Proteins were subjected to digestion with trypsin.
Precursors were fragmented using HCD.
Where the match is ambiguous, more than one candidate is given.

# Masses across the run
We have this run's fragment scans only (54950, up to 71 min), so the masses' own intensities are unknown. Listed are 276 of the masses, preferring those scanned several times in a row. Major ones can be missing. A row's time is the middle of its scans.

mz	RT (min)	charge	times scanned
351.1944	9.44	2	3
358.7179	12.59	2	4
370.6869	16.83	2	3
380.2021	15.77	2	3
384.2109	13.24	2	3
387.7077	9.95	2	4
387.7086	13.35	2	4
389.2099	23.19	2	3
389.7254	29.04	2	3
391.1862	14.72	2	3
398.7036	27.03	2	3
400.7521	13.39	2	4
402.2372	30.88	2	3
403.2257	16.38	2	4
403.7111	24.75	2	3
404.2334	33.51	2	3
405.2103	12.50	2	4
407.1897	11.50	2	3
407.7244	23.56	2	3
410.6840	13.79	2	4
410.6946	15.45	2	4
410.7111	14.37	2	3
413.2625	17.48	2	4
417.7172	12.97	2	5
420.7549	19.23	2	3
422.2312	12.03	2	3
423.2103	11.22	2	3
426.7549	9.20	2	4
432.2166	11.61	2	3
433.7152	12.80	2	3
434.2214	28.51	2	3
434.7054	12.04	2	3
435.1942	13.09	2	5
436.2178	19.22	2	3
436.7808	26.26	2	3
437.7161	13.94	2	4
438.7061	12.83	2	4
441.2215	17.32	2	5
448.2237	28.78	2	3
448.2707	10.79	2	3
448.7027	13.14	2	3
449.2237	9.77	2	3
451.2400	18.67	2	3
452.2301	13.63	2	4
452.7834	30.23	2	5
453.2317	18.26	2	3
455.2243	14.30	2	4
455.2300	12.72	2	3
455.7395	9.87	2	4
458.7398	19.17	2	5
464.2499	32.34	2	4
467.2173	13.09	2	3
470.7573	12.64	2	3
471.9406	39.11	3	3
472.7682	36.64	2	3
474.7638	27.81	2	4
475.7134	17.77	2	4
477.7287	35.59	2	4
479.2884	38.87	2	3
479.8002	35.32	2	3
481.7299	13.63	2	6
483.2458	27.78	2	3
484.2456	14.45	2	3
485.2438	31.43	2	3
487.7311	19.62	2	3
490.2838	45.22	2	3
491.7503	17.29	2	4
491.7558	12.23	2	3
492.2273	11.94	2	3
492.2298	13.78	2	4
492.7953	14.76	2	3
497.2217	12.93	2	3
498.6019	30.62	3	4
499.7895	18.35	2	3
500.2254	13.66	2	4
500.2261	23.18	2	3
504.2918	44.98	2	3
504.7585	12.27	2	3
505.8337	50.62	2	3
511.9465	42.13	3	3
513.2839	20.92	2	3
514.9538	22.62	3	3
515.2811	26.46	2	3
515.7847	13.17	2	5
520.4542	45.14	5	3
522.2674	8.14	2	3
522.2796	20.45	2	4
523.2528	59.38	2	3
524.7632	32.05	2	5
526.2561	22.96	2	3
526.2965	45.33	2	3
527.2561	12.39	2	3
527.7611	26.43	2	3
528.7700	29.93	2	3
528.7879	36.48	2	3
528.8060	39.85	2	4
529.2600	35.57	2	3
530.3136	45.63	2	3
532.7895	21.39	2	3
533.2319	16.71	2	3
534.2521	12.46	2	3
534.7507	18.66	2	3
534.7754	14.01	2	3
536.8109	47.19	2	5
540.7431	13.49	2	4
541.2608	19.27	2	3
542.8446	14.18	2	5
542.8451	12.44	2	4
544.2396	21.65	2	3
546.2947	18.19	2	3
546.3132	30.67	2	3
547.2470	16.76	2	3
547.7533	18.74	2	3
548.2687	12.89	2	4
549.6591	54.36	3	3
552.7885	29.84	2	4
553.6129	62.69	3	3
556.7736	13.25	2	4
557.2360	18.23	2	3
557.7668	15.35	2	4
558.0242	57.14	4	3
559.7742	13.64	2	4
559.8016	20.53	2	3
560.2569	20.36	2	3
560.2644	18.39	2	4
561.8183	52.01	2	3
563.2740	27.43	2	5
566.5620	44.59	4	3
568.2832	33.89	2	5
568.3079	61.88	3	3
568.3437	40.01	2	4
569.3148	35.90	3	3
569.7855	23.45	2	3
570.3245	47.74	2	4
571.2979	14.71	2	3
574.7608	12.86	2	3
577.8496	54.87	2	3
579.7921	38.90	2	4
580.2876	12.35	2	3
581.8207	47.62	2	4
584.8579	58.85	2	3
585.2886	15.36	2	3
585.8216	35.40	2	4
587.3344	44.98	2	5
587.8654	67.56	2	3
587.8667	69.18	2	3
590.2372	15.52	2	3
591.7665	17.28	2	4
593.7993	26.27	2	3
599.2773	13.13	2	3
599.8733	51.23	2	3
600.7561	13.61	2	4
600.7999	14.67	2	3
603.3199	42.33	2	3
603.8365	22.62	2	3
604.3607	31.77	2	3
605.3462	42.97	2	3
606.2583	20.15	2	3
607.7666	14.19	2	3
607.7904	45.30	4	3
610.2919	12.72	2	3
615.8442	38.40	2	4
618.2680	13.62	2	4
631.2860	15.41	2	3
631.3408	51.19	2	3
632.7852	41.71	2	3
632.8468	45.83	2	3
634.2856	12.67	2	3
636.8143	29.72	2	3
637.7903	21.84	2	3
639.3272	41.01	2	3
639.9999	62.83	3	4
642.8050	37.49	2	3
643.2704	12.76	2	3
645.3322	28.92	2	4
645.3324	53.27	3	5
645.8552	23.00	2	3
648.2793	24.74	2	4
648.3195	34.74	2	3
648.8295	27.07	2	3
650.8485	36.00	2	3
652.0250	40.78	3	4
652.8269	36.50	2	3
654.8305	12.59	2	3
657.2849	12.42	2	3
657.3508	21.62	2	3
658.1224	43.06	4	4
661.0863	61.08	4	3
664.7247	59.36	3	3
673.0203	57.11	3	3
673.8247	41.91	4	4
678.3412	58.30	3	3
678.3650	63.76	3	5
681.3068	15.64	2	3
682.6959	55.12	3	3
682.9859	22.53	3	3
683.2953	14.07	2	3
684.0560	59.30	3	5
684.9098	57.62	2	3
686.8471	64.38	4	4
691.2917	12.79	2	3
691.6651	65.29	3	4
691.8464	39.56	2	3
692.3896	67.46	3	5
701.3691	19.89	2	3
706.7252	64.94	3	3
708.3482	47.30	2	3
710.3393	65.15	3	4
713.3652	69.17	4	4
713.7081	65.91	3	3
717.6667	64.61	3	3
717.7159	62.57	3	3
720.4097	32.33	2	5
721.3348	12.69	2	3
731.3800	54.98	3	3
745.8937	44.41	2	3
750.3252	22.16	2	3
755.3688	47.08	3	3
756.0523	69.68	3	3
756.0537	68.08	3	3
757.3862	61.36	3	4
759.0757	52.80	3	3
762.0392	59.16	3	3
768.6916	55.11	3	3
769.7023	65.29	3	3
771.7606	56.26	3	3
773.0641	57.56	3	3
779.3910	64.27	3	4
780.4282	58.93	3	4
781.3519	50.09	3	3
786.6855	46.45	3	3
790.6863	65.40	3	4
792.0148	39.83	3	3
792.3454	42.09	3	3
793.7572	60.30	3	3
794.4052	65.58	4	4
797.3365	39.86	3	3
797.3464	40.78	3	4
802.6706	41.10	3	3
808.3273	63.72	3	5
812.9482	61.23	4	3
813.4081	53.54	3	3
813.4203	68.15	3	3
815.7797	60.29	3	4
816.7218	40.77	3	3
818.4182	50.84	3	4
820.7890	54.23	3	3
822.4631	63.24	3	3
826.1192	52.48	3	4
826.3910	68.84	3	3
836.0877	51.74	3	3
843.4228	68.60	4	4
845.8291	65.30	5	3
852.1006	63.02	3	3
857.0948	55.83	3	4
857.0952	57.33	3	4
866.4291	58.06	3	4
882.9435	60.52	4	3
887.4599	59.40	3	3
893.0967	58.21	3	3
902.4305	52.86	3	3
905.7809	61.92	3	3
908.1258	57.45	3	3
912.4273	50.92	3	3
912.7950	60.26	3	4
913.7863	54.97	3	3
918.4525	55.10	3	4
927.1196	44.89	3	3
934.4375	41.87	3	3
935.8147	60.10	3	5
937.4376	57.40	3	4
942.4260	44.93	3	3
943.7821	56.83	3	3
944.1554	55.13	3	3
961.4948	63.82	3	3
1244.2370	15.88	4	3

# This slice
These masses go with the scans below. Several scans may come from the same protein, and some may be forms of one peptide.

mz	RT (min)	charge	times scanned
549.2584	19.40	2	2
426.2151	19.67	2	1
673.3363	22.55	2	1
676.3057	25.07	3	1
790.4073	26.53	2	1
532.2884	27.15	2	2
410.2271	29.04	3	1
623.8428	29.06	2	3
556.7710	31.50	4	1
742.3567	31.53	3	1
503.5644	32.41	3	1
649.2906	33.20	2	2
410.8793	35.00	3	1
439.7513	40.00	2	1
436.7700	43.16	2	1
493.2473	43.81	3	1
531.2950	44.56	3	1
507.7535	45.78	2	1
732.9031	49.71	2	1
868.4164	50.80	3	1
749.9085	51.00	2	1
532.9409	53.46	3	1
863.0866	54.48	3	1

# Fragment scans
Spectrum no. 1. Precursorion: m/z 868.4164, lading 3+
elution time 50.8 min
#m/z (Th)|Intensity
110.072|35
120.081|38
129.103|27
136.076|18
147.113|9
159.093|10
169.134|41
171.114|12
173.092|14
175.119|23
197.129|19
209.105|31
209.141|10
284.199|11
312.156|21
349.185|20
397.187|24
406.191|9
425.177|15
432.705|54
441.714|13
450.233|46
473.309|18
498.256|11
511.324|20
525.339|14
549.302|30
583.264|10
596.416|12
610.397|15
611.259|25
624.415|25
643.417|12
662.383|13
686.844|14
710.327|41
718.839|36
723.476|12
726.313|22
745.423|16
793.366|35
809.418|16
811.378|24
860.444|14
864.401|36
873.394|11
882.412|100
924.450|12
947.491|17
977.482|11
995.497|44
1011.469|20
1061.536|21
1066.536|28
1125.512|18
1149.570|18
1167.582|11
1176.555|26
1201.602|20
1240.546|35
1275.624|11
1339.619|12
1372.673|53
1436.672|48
Suggested sequence: AHTDWVTAIATPVDNSDM[+15.9949]IVTSSR
Certainty: confident, 99%
Fragment assignments: Imm-H = 110.072, Imm-W = 159.093, int(PV-CO) = 169.134, int(TA) = 173.092, y1 = 175.119, int(PV) = 197.129, b2 = 209.105, int(PVD) = 312.156, y3 = 349.185, b7-H2O²⁺ = 397.187, b7²⁺ = 406.191, b4 = 425.177, b8-H2O²⁺ = 432.705, b8²⁺ = 441.714, y4 = 450.233, b9²⁺ = 498.256, y5 = 549.302, a5 = 583.264, b5 = 611.259, y6 = 662.383, y13-CH4SO²⁺ = 686.844, b6 = 710.327, y13²⁺ = 718.839, y7-CH4SO = 745.423, b7-H2O = 793.366, y7 = 809.418, b7 = 811.378, y8-CH4SO = 860.444, b8-H2O = 864.401, b8 = 882.412, y8 = 924.450, b9-H2O = 977.482, b9 = 995.497, y9 = 1011.469, b10 = 1066.536, y10 = 1125.512, b11-H2O = 1149.570, b11 = 1167.582, y11-CH4SO = 1176.555, y11 = 1240.546, y12-CH4SO = 1275.624, y12 = 1339.619, y13-CH4SO = 1372.673, y13 = 1436.672

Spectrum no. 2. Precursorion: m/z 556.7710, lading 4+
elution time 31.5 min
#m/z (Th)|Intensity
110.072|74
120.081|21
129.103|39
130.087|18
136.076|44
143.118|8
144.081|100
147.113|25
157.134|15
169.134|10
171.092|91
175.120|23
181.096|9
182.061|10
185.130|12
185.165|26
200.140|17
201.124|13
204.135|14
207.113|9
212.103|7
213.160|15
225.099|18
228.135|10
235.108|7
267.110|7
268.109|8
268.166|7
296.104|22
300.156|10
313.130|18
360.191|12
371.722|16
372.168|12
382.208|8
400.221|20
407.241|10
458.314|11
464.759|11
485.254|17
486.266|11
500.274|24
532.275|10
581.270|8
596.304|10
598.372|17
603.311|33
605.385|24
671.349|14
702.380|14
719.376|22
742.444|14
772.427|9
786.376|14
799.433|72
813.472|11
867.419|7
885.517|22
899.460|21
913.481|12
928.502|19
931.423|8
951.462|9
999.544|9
Suggested sequence: HSFLVSADM[+15.9949]AHGVHPNFVDK
Certainty: probable, 90%
Fragment assignments: Imm-H = 110.072, Imm-F = 120.081, y1-H2O = 129.103, y1-NH3 = 130.087, y1 = 147.113, b2 = 225.099, y6²⁺ = 360.191, b3 = 372.168, b4 = 485.254, b6 = 671.349, y6 = 719.376

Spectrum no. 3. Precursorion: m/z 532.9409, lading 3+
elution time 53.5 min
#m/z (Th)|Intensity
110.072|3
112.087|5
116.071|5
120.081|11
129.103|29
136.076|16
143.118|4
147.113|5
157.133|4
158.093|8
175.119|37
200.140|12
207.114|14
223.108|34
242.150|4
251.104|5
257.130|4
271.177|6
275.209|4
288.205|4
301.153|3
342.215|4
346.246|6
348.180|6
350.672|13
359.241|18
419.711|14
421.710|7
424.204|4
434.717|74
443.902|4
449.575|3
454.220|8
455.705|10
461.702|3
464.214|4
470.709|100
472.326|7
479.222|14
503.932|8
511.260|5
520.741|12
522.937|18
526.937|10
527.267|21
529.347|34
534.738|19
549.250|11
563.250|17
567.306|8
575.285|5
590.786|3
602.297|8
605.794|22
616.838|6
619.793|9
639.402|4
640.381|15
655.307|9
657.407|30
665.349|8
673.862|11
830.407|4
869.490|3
Suggested sequence: SYNVLIPDQGIALR, carrying a calcium ion in place of two protons (+37.947 Da) at an undetermined site
Certainty: probable, 90%
Fragment assignments: Imm-R-NH3 = 112.087, Imm-Y = 136.076, y1-NH3 = 158.093, y1 = 175.119, a2 = 223.108, int(GIA) = 242.150, b2 = 251.104, y2-NH3 = 271.177, y2 = 288.205, y3-NH3 = 342.215, y3 = 359.241, y12³⁺ = 449.575, y8²⁺ = 454.220, b4 = 464.214, y4 = 472.326, y13³⁺ = 503.932, p-H2O³⁺ = 526.937, p-NH3³⁺ = 527.267, y5 = 529.347, y10²⁺ = 567.306, y11²⁺ = 616.838, y6-NH3 = 640.381, y6 = 657.407, y12-NH3²⁺ = 665.349, y12²⁺ = 673.862

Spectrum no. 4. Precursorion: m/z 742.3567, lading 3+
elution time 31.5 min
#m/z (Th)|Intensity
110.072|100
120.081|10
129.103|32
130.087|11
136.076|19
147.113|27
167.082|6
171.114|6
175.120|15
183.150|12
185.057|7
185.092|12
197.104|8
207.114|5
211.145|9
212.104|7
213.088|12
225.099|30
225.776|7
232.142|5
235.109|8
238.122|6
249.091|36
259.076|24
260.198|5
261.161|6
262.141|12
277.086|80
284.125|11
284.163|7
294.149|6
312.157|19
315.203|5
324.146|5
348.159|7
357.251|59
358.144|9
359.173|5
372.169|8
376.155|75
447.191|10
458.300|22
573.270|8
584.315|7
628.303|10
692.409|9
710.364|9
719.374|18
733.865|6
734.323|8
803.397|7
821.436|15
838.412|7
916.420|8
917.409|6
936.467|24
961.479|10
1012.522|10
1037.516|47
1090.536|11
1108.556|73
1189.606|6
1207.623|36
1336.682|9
Suggested sequence: HSFLVSADM[+15.9949]AHGVHPNFVDK at M+1
Certainty: likely, 75%
Other possibilities: none of these - unlikely, 25%
Fragment assignments: Imm-H = 110.072, Imm-F = 120.081, y1-H2O = 129.103, y1-NH3 = 130.087, y1 = 147.113, a2 = 197.104, b2 = 225.099, y2 = 262.141, int(PNF) = 359.173, b3 = 372.169, int(PNFVD) = 573.270, b5 = 584.315, y6 = 719.374, y9 = 1012.522

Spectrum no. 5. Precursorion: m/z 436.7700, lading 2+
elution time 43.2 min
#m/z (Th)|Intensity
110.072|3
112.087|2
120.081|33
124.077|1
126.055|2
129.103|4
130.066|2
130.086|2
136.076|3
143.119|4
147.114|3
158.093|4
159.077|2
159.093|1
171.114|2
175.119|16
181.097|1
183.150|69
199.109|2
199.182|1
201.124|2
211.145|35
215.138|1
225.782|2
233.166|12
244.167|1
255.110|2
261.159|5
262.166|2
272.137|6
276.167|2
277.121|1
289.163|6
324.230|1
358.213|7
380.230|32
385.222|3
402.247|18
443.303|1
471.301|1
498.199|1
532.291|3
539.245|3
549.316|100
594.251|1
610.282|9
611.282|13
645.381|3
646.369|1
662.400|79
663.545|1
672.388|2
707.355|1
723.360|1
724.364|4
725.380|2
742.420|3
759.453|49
Suggested sequence: LPLFINR
Certainty: confident, 99%
Fragment assignments: Imm-R-NH3 = 112.087, Imm-F = 120.081, y1-NH3 = 158.093, y1 = 175.119, a2 = 183.150, b2 = 211.145, int(LF-CO) = 233.166, int(LF) = 261.159, y2-NH3 = 272.137, y2 = 289.163, b3 = 324.230, int(PLF) = 358.213, y6²⁺ = 380.230, y3-NH3 = 385.222, y3 = 402.247, a4 = 443.303, b4 = 471.301, y4-NH3 = 532.291, y4 = 549.316, y5 = 662.400, y6-NH3 = 742.420, y6 = 759.453

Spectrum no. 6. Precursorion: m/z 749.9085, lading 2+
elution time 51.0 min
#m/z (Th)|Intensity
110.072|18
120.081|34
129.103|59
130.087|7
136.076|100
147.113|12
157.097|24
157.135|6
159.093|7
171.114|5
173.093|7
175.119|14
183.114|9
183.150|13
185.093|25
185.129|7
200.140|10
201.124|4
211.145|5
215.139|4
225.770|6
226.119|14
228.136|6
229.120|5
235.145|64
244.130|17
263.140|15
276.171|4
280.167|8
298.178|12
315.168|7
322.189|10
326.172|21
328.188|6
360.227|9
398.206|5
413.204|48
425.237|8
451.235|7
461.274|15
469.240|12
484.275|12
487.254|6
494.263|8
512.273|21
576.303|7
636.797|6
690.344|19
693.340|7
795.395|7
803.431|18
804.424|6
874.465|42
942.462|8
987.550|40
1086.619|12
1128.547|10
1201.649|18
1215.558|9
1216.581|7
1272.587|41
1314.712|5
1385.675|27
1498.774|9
Suggested sequence: SPLDVIAINDTGGVK
Certainty: confident, 99%
Fragment assignments: y1-H2O = 129.103, y1-NH3 = 130.087, y1 = 147.113, a2 = 157.097, b2 = 185.093, b3-H2O = 280.167, b3 = 298.178, int(TGGV) = 315.168, int(PLD) = 326.172, int(LDV) = 328.188, y4 = 360.227, b4 = 413.204, y5 = 461.274, a5 = 484.275, b5-H2O = 494.263, b5 = 512.273, y6 = 576.303, y7 = 690.344, y8 = 803.431, y9 = 874.465, y10 = 987.550, y11 = 1086.619, y12 = 1201.649

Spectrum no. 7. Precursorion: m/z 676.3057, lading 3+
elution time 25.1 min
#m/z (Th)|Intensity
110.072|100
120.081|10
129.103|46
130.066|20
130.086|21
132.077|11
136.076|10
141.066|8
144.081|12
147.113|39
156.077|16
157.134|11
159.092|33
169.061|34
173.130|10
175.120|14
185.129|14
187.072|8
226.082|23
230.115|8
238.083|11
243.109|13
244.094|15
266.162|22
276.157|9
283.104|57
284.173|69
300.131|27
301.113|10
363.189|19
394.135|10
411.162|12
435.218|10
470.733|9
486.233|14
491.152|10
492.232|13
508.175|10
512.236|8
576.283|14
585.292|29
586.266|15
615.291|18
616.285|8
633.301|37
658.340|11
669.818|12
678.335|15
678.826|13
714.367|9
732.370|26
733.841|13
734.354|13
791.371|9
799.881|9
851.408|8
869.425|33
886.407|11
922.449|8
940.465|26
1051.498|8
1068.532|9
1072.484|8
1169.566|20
Suggested sequence: EGNQNEWTQAHVFSDHK
Certainty: confident, 99%
Fragment assignments: Imm-H = 110.072, Imm-F = 120.081, y1-H2O = 129.103, y1-NH3 = 130.086, y1 = 147.113, Imm-W = 159.092, b2-H2O = 169.061, b2 = 187.072, int(NE-H2O) = 226.082, int(TQ) = 230.115, int(NQ) = 243.109, int(NE) = 244.094, y2-H2O = 266.162, b3-H2O = 283.104, y2 = 284.173, int(GNQ) = 300.131, b3 = 301.113, b4-H2O = 411.162, y7²⁺ = 435.218, y8²⁺ = 470.733, y4 = 486.233, y10-H2O²⁺ = 576.283, y10²⁺ = 585.292, y5-H2O = 615.291, y5 = 633.301, y11-NH3²⁺ = 669.818, y11²⁺ = 678.335, y6-H2O = 714.367, y6 = 732.370, y12-H2O²⁺ = 733.841, y13-NH3²⁺ = 791.371, y13²⁺ = 799.881, y7-H2O = 851.408, y7 = 869.425, y8-H2O = 922.449, y8 = 940.465, y9-NH3 = 1051.498, y9 = 1068.532, y10 = 1169.566

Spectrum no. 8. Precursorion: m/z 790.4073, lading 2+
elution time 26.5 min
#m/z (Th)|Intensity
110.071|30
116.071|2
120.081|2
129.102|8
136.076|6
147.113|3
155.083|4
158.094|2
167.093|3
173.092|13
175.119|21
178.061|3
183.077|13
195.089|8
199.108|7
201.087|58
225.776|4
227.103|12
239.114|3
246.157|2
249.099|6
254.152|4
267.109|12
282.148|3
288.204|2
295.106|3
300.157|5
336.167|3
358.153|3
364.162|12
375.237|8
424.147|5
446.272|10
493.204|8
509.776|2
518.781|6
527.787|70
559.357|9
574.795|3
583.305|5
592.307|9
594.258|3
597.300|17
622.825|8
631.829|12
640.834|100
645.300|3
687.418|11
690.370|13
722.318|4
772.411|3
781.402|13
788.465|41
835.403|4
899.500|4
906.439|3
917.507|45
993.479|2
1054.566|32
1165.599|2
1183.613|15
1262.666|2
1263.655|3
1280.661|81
Suggested sequence: EAVPEHETQLASIR
Certainty: confident, 99%
Fragment assignments: Imm-H = 110.071, y1-NH3 = 158.094, a2 = 173.092, y1 = 175.119, b2-H2O = 183.077, int(PE-CO) = 199.108, b2 = 201.087, int(PE) = 227.103, int(EH-CO) = 239.114, int(EH-H2O) = 249.099, int(EH) = 267.109, b3-H2O = 282.148, y2 = 288.204, b3 = 300.157, int(PEH) = 364.162, y3 = 375.237, y4 = 446.272, int(PEHE) = 493.204, y9-H2O²⁺ = 518.781, y9²⁺ = 527.787, y5 = 559.357, y10-H2O²⁺ = 583.305, y10²⁺ = 592.307, y11-H2O²⁺ = 631.829, y11²⁺ = 640.834, b6-H2O = 645.300, y6 = 687.418, y12²⁺ = 690.370, p-H2O²⁺ = 781.402, y7 = 788.465, y8-H2O = 899.500, y8 = 917.507, y9 = 1054.566, y10-H2O = 1165.599, y10 = 1183.613, y11 = 1280.661

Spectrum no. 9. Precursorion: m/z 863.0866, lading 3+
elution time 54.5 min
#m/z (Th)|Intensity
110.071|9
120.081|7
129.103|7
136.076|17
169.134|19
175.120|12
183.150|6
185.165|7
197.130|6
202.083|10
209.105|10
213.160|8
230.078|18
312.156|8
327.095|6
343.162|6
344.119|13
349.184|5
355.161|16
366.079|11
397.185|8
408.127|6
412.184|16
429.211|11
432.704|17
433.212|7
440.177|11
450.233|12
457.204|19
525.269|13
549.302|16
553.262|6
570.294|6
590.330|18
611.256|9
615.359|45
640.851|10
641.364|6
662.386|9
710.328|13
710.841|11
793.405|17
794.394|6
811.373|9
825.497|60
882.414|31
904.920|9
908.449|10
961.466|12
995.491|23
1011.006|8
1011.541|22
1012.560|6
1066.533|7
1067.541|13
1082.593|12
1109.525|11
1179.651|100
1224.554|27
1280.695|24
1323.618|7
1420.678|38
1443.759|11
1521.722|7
Relative to scan 1, this peptide measures about 15.99 Da lighter. Recurring here: scan 1's b8, b9, b10, y1, y3, y4, y5 and y6. Shifted by that mass: that scan's y8 to 908.449, y10 to 1109.525, y11 to 1224.554, y12 to 1323.618, y13 to 1420.678.
Suggested sequence: AHTDWVTAIATPVDNSDMIVTSSR
Certainty: confident, 99%
Fragment assignments: Imm-H = 110.071, y1 = 175.120, b2 = 209.105, int(PVD) = 312.156, y3 = 349.184, b7-H2O²⁺ = 397.185, b8-H2O²⁺ = 432.704, y4-NH3 = 433.212, y4 = 450.233, y5 = 549.302, b5 = 611.256, y6 = 662.386, b6 = 710.328, y13²⁺ = 710.841, b7 = 811.373, b8 = 882.414, y8 = 908.449, b9 = 995.491, b10 = 1066.533, y10 = 1109.525, y11 = 1224.554, y12 = 1323.618, y13 = 1420.678, y14 = 1521.722

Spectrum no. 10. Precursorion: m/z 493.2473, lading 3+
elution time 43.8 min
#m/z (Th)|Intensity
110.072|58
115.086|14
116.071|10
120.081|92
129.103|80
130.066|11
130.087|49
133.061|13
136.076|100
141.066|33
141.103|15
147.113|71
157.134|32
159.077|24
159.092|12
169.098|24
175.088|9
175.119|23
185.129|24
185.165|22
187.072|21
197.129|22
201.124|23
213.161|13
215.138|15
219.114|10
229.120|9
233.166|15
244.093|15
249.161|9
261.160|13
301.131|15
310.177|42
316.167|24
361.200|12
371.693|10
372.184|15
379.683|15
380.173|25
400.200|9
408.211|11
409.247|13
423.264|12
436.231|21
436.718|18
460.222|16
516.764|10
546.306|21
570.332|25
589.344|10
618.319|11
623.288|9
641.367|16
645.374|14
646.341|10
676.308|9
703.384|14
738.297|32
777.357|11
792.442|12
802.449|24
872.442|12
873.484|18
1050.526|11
Suggested sequence: ADQLEEFVHYVK
Certainty: confident, 99%
Fragment assignments: Imm-H = 110.072, Imm-F = 120.081, y1-H2O = 129.103, y1-NH3 = 130.087, Imm-Y = 136.076, y1 = 147.113, a2 = 159.077, b2 = 187.072, int(VHY) = 400.200, y3 = 409.247, y8-H2O²⁺ = 516.764, y4 = 546.306, y5 = 645.374, y10²⁺ = 646.341, y6 = 792.442, y8 = 1050.526

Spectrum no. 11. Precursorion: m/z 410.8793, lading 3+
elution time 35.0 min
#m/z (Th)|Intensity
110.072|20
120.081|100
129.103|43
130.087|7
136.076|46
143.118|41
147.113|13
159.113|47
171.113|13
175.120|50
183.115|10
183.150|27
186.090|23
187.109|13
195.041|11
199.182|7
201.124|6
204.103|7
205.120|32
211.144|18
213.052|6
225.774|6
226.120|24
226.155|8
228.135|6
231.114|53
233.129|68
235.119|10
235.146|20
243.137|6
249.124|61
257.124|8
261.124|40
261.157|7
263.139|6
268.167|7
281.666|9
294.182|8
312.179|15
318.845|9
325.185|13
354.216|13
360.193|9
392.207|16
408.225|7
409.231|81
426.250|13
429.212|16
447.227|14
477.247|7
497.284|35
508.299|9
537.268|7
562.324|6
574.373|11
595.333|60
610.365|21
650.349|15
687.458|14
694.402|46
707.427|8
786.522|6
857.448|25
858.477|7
Suggested sequence: EFPYVSVPHR
Certainty: confident, 99%
Fragment assignments: Imm-H = 110.072, Imm-F = 120.081, Imm-Y = 136.076, int(VS-CO) = 159.113, y1 = 175.120, int(VS) = 187.109, y3²⁺ = 205.120, int(PY-CO) = 233.129, int(PH) = 235.119, int(YV-CO) = 235.146, a2 = 249.124, int(PY) = 261.124, int(YV) = 263.139, y2 = 312.179, y8³⁺ = 318.845, int(PYV) = 360.193, y3-NH3 = 392.207, y3 = 409.231, int(PYVS) = 447.227, y4 = 508.299, y5 = 595.333, y6 = 694.402

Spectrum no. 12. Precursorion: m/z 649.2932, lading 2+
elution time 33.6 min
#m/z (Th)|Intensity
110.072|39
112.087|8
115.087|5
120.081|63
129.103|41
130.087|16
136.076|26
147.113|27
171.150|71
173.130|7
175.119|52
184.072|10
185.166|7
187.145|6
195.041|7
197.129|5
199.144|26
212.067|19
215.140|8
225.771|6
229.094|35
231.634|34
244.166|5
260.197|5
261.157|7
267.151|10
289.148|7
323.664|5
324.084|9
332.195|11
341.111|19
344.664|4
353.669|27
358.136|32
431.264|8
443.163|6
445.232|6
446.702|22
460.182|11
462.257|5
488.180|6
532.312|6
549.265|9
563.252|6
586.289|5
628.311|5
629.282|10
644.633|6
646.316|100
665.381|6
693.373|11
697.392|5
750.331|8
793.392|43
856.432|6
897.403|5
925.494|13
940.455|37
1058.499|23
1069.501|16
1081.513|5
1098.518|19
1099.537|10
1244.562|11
Suggested sequence: NNEFFPGTTDR
Certainty: confident, 99%
Fragment assignments: Imm-R-NH3 = 112.087, Imm-F = 120.081, y1 = 175.119, b2-NH3 = 212.067, b2 = 229.094, y6²⁺ = 323.664, b3-NH3 = 341.111, b3 = 358.136, b4-NH3 = 488.180, y5 = 549.265, y6-H2O = 628.311, y6 = 646.316, y7 = 793.392, y8 = 940.455, y9 = 1069.501

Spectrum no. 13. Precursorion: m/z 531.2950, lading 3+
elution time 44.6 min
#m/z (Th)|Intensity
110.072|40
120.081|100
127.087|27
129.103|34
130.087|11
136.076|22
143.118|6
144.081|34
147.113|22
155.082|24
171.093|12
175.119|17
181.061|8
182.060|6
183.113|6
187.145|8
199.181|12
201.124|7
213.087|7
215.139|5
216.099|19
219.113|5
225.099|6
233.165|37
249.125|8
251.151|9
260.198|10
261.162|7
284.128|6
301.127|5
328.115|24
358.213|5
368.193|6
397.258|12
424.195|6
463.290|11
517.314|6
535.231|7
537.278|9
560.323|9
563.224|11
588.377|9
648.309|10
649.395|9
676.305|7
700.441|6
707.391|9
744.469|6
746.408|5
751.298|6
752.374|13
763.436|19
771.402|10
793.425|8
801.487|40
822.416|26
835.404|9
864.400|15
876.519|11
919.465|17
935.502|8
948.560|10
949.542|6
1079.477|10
Suggested sequence: GPEFATIINSVTSKK
Certainty: confident, 99%
Fragment assignments: Imm-F = 120.081, a2 = 127.087, y1-H2O = 129.103, y1-NH3 = 130.087, y1 = 147.113, b2 = 155.082, b3 = 284.128, y4 = 463.290, y6 = 649.395, y7-NH3 = 746.408, y7 = 763.436, y8 = 876.519

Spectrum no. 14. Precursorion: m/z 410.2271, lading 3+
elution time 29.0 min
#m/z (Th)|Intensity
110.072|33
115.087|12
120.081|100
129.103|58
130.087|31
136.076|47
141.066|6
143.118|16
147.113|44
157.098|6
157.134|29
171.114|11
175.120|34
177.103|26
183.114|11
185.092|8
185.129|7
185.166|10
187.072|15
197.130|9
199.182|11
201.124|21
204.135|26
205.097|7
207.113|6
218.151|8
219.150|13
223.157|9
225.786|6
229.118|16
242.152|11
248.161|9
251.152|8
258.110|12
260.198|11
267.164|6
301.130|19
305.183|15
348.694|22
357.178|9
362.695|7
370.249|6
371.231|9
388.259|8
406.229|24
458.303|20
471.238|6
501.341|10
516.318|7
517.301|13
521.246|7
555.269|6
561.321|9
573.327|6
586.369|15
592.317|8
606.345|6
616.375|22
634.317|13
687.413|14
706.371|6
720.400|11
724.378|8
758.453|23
Suggested sequence: YHLGLT[-18.0106]GVTTGK
Certainty: probable, 85%
Other possibilities: none of these - unlikely, 15%
Fragment assignments: Imm-H = 110.072, y1-H2O = 129.103, y1-NH3 = 130.087, Imm-Y = 136.076, y1 = 147.113, y2 = 204.135, b2 = 301.130, y3 = 305.183, b7²⁺ = 362.695, y4 = 406.229, b4 = 471.238, b7-H2O = 706.371, b7 = 724.378, y8 = 758.453

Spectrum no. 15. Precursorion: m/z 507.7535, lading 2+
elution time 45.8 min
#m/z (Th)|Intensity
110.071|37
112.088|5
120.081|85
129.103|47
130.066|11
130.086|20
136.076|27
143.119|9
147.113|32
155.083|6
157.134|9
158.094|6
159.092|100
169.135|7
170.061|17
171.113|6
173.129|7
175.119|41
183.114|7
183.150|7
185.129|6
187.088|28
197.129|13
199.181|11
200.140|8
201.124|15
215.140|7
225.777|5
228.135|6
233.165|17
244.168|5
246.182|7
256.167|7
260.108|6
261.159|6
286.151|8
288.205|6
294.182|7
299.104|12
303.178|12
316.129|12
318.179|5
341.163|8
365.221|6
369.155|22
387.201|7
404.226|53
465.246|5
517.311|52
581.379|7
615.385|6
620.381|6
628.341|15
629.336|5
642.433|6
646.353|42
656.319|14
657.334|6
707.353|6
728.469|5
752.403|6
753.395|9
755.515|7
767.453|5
Suggested sequence: [-17.0265]-QAWEITQR
Certainty: confident, 99%
Fragment assignments: Imm-R-NH3 = 112.088, a2 = 155.083, y1-NH3 = 158.094, Imm-W = 159.092, y1 = 175.119, y2-NH3 = 286.151, y2 = 303.178, a3 = 341.163, b3 = 369.155, y3-NH3 = 387.201, y3 = 404.226, y4 = 517.311, y5-H2O = 628.341, y5 = 646.353

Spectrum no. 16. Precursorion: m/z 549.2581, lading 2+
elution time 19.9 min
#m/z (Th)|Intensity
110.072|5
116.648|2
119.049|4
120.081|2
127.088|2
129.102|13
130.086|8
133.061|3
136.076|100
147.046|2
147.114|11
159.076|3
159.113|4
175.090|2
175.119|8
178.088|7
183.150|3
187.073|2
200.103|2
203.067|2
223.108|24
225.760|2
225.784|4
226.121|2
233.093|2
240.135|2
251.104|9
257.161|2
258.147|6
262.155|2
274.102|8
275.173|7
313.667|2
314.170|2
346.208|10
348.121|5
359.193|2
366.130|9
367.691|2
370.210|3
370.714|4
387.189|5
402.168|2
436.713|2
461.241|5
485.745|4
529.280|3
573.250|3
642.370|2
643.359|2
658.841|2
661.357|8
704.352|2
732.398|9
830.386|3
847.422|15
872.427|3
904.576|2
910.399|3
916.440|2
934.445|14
Suggested sequence: YSDALSDAQK
Certainty: confident, 99%
Fragment assignments: y1-H2O = 129.102, y1-NH3 = 130.086, Imm-Y = 136.076, y1 = 147.114, int(DA-CO) = 159.076, int(DA) = 187.073, int(AQ) = 200.103, int(SD) = 203.067, a2 = 223.108, b2-H2O = 233.093, b2 = 251.104, y2-H2O = 257.161, y2-NH3 = 258.147, y2 = 275.173, y3 = 346.208, b3-H2O = 348.121, b3 = 366.130, int(SDAL) = 387.189, y4 = 461.241, y6 = 661.357, y7 = 732.398, y8-NH3 = 830.386, y8 = 847.422, y9-H2O = 916.440, y9 = 934.445

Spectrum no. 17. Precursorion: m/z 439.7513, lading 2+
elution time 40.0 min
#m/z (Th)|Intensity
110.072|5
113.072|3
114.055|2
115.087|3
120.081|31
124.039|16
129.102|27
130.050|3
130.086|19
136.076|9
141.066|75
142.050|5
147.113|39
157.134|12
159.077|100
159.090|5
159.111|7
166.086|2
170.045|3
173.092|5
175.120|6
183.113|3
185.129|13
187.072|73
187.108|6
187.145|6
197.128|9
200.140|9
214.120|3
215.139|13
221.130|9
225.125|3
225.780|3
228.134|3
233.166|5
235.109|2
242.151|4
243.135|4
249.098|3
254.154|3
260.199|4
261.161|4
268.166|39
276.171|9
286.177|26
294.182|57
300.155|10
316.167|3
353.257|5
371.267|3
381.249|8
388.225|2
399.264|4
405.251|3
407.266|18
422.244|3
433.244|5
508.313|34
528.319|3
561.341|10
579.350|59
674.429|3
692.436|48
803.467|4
Suggested sequence: GELATLFK
Certainty: confident, 98%
Fragment assignments: Imm-F = 120.081, y1-H2O = 129.102, y1-NH3 = 130.086, y1 = 147.113, int(LA-CO) = 157.134, a2 = 159.077, int(AT) = 173.092, int(LA) = 185.129, b2 = 187.072, int(TL-CO) = 187.145, int(TL-H2O) = 197.128, int(TL) = 215.139, int(EL-H2O) = 225.125, int(LF-CO) = 233.166, int(EL) = 243.135, int(LF) = 261.161, int(LAT-H2O) = 268.166, y2-H2O = 276.171, int(LAT) = 286.177, y2 = 294.182, b3 = 300.155, int(LATL) = 399.264, y3 = 407.266, int(ATLF) = 433.244, y4 = 508.313, y5-H2O = 561.341, y5 = 579.350, y6-H2O = 674.429, y6 = 692.436, y7-H2O = 803.467

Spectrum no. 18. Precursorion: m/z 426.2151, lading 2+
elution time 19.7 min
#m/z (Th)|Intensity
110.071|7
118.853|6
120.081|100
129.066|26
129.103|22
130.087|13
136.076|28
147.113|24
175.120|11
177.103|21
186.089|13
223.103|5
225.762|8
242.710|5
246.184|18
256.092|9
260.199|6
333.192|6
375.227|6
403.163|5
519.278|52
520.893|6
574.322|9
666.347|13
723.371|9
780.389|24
Suggested sequence: AGGFGSEVK
Certainty: confident, 99%
Fragment assignments: Imm-F = 120.081, b2 = 129.066, y1-H2O = 129.103, y1-NH3 = 130.087, y1 = 147.113, b3 = 186.089, y2 = 246.184, y3 = 375.227, y5 = 519.278, y6 = 666.347, y7 = 723.371, y8 = 780.389

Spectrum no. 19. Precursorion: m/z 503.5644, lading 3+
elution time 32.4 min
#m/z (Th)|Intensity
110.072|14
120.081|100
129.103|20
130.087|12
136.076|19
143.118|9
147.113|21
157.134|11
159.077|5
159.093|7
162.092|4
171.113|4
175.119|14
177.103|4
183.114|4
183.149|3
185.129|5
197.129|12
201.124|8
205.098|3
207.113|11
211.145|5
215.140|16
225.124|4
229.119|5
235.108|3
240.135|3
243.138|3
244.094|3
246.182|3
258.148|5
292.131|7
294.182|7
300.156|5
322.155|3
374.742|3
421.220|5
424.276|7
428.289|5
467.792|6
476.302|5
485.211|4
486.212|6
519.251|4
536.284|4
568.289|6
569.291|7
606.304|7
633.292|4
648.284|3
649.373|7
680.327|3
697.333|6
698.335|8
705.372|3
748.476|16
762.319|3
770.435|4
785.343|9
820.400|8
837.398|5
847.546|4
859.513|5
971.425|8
Suggested sequence: FSGFVWHENEEK
Certainty: confident, 99%
Fragment assignments: Imm-H = 110.072, Imm-F = 120.081, y1-H2O = 129.103, y1-NH3 = 130.087, y1 = 147.113, Imm-W = 159.093, a2 = 207.113, b2 = 235.108, y2-H2O = 258.148, b3 = 292.131, y7²⁺ = 486.212, y5 = 648.284, y6 = 785.343, y7 = 971.425

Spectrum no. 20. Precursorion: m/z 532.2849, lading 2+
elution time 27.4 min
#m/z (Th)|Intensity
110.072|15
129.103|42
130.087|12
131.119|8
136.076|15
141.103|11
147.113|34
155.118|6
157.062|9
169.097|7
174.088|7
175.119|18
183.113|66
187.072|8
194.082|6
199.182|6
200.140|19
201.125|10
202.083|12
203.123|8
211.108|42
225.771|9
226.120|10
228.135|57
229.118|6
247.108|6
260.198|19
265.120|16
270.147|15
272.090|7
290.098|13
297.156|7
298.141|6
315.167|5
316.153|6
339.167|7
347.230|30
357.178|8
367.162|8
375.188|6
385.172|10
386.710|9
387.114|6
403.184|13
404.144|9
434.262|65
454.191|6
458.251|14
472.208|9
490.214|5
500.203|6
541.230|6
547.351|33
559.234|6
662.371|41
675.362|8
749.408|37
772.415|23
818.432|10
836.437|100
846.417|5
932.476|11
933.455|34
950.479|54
Suggested sequence: LNSSDISSLK
Certainty: confident, 99%
Fragment assignments: y1-H2O = 129.103, y1-NH3 = 130.087, y1 = 147.113, int(NS-CO) = 174.088, int(IS-H2O) = 183.113, a2 = 200.140, int(IS) = 201.125, int(NS) = 202.083, b2-NH3 = 211.108, b2 = 228.135, int(DI) = 229.118, y2 = 260.198, int(SSD-H2O) = 272.090, int(SSD) = 290.098, b3-H2O = 297.156, b3-NH3 = 298.141, b3 = 315.167, int(SDI) = 316.153, y3 = 347.230, b4-NH3 = 385.172, int(SSDI) = 403.184, int(NSSD) = 404.144, y4 = 434.262, b5-NH3 = 500.203, y5 = 547.351, y6 = 662.371, y7 = 749.408, y8-H2O = 818.432, y8 = 836.437, y9-H2O = 932.476, y9-NH3 = 933.455, y9 = 950.479

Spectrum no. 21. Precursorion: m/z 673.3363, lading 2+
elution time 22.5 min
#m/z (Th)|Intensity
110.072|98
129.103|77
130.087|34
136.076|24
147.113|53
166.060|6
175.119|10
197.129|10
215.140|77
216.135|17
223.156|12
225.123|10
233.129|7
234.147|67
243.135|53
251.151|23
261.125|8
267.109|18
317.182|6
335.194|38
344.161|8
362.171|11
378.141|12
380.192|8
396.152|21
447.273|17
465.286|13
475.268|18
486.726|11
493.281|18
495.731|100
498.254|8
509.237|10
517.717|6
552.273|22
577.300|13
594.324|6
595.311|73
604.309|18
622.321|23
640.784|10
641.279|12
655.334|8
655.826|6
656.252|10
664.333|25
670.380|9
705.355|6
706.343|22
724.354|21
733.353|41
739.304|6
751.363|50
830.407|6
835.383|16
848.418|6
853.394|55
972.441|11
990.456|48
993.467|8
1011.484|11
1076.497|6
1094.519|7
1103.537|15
Suggested sequence: ELLHEEPYTSK
Certainty: confident, 99%
Fragment assignments: Imm-H = 110.072, y1-H2O = 129.103, y1-NH3 = 130.087, Imm-Y = 136.076, y1 = 147.113, a2 = 215.140, y2-H2O = 216.135, int(LH-CO) = 223.156, b2-H2O = 225.123, int(PY-CO) = 233.129, y2 = 234.147, b2 = 243.135, int(LH) = 251.151, int(PY) = 261.125, int(HE) = 267.109, y3-H2O = 317.182, y3 = 335.194, int(PYT-H2O) = 344.161, int(PYT) = 362.171, int(HEE-H2O) = 378.141, int(LHE) = 380.192, int(HEE) = 396.152, a4 = 465.286, b4-H2O = 475.268, y8-H2O²⁺ = 486.726, b4 = 493.281, y8²⁺ = 495.731, y4 = 498.254, int(LHEE) = 509.237, y9²⁺ = 552.273, y5-H2O = 577.300, a5 = 594.324, y5 = 595.311, b5-H2O = 604.309, b5 = 622.321, p-H2O²⁺ = 664.333, y6-H2O = 706.343, y6 = 724.354, b6-H2O = 733.353, b6 = 751.363, b7-H2O = 830.407, y7-H2O = 835.383, b7 = 848.418, y7 = 853.394, y8-H2O = 972.441, y8 = 990.456, b8-H2O = 993.467, b8 = 1011.484, b9-H2O = 1094.519, y9 = 1103.537

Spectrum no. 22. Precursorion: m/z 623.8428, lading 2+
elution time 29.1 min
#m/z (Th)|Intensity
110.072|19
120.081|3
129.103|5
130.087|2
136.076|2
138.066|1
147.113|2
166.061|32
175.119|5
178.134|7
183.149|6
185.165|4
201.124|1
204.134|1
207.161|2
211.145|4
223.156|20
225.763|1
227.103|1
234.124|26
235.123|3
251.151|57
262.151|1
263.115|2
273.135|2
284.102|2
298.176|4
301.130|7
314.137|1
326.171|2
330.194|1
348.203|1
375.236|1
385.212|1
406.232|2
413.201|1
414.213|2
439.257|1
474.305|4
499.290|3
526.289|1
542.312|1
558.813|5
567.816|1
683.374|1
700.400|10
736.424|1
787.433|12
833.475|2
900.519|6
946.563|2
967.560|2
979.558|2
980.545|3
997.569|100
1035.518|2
Against scan 14, the neutral mass is about 18.01 Da heavier. Recurring here: scan 14's b2, y1, y2 and y4.
Suggested sequence: YHLGLTGVTTGK
Certainty: probable, 90%
Fragment assignments: Imm-H = 110.072, y1-H2O = 129.103, y1-NH3 = 130.087, Imm-Y = 136.076, y1 = 147.113, y2 = 204.134, a2 = 273.135, b2 = 301.130, y4 = 406.232, b3 = 414.213, y11²⁺ = 542.312, y9 = 833.475, y10 = 946.563

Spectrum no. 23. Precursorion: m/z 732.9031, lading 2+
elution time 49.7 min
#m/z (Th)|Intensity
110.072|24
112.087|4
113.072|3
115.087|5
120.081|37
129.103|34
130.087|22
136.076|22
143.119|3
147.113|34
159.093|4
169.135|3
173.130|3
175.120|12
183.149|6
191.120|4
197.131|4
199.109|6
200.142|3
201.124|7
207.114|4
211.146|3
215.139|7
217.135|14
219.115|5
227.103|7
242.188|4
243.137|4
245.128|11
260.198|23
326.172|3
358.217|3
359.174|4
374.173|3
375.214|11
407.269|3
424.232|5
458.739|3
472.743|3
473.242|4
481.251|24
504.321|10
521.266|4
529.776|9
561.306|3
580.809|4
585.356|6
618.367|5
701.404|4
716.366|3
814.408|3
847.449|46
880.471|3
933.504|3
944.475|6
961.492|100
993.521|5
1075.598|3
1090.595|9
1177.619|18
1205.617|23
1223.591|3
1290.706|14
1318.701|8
Suggested sequence: FARPIFDNPFLK
Certainty: confident, 99%
Fragment assignments: Imm-R-NH3 = 112.087, Imm-F = 120.081, y1-H2O = 129.103, y1-NH3 = 130.087, y1 = 147.113, int(PI-CO) = 183.149, a2 = 191.120, int(PI) = 211.146, int(PF-CO) = 217.135, b2 = 219.115, y2-H2O = 242.188, int(PF) = 245.128, y2 = 260.198, int(NPF) = 359.174, b3 = 375.214, y3 = 407.269, b7²⁺ = 424.232, b8-NH3²⁺ = 472.743, int(PIFD) = 473.242, b8²⁺ = 481.251, y4 = 504.321, b9-NH3²⁺ = 521.266, b9²⁺ = 529.776, b5 = 585.356, y5 = 618.367, y6-NH3 = 716.366, b7 = 847.449, y7 = 880.471, a8 = 933.504, b8-NH3 = 944.475, b8 = 961.492, y9 = 1090.595, a10 = 1177.619, b10 = 1205.617, a11 = 1290.706, b11 = 1318.701

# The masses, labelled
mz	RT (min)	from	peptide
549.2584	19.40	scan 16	YSDALSDAQK
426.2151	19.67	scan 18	AGGFGSEVK
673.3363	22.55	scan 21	ELLHEEPYTSK
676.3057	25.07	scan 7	EGNQNEWTQAHVFSDHK
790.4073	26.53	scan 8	EAVPEHETQLASIR
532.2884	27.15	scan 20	LNSSDISSLK
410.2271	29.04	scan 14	YHLGLT[-18.0106]GVTTGK
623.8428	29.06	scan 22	YHLGLTGVTTGK
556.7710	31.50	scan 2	HSFLVSADM[+15.9949]AHGVHPNFVDK
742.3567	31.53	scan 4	HSFLVSADM[+15.9949]AHGVHPNFVDK at M+1 (uncertain)
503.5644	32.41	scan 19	FSGFVWHENEEK
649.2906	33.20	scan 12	NNEFFPGTTDR
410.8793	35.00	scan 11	EFPYVSVPHR
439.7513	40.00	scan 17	GELATLFK
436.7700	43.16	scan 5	LPLFINR
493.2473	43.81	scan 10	ADQLEEFVHYVK
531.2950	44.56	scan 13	GPEFATIINSVTSKK
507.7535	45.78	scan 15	[-17.0265]-QAWEITQR
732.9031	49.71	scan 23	FARPIFDNPFLK
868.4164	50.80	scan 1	AHTDWVTAIATPVDNSDM[+15.9949]IVTSSR
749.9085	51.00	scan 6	SPLDVIAINDTGGVK
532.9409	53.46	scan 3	SYNVLIPDQGIALR + a calcium ion in place of two protons (+37.947 Da) (site open)
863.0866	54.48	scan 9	AHTDWVTAIATPVDNSDMIVTSSR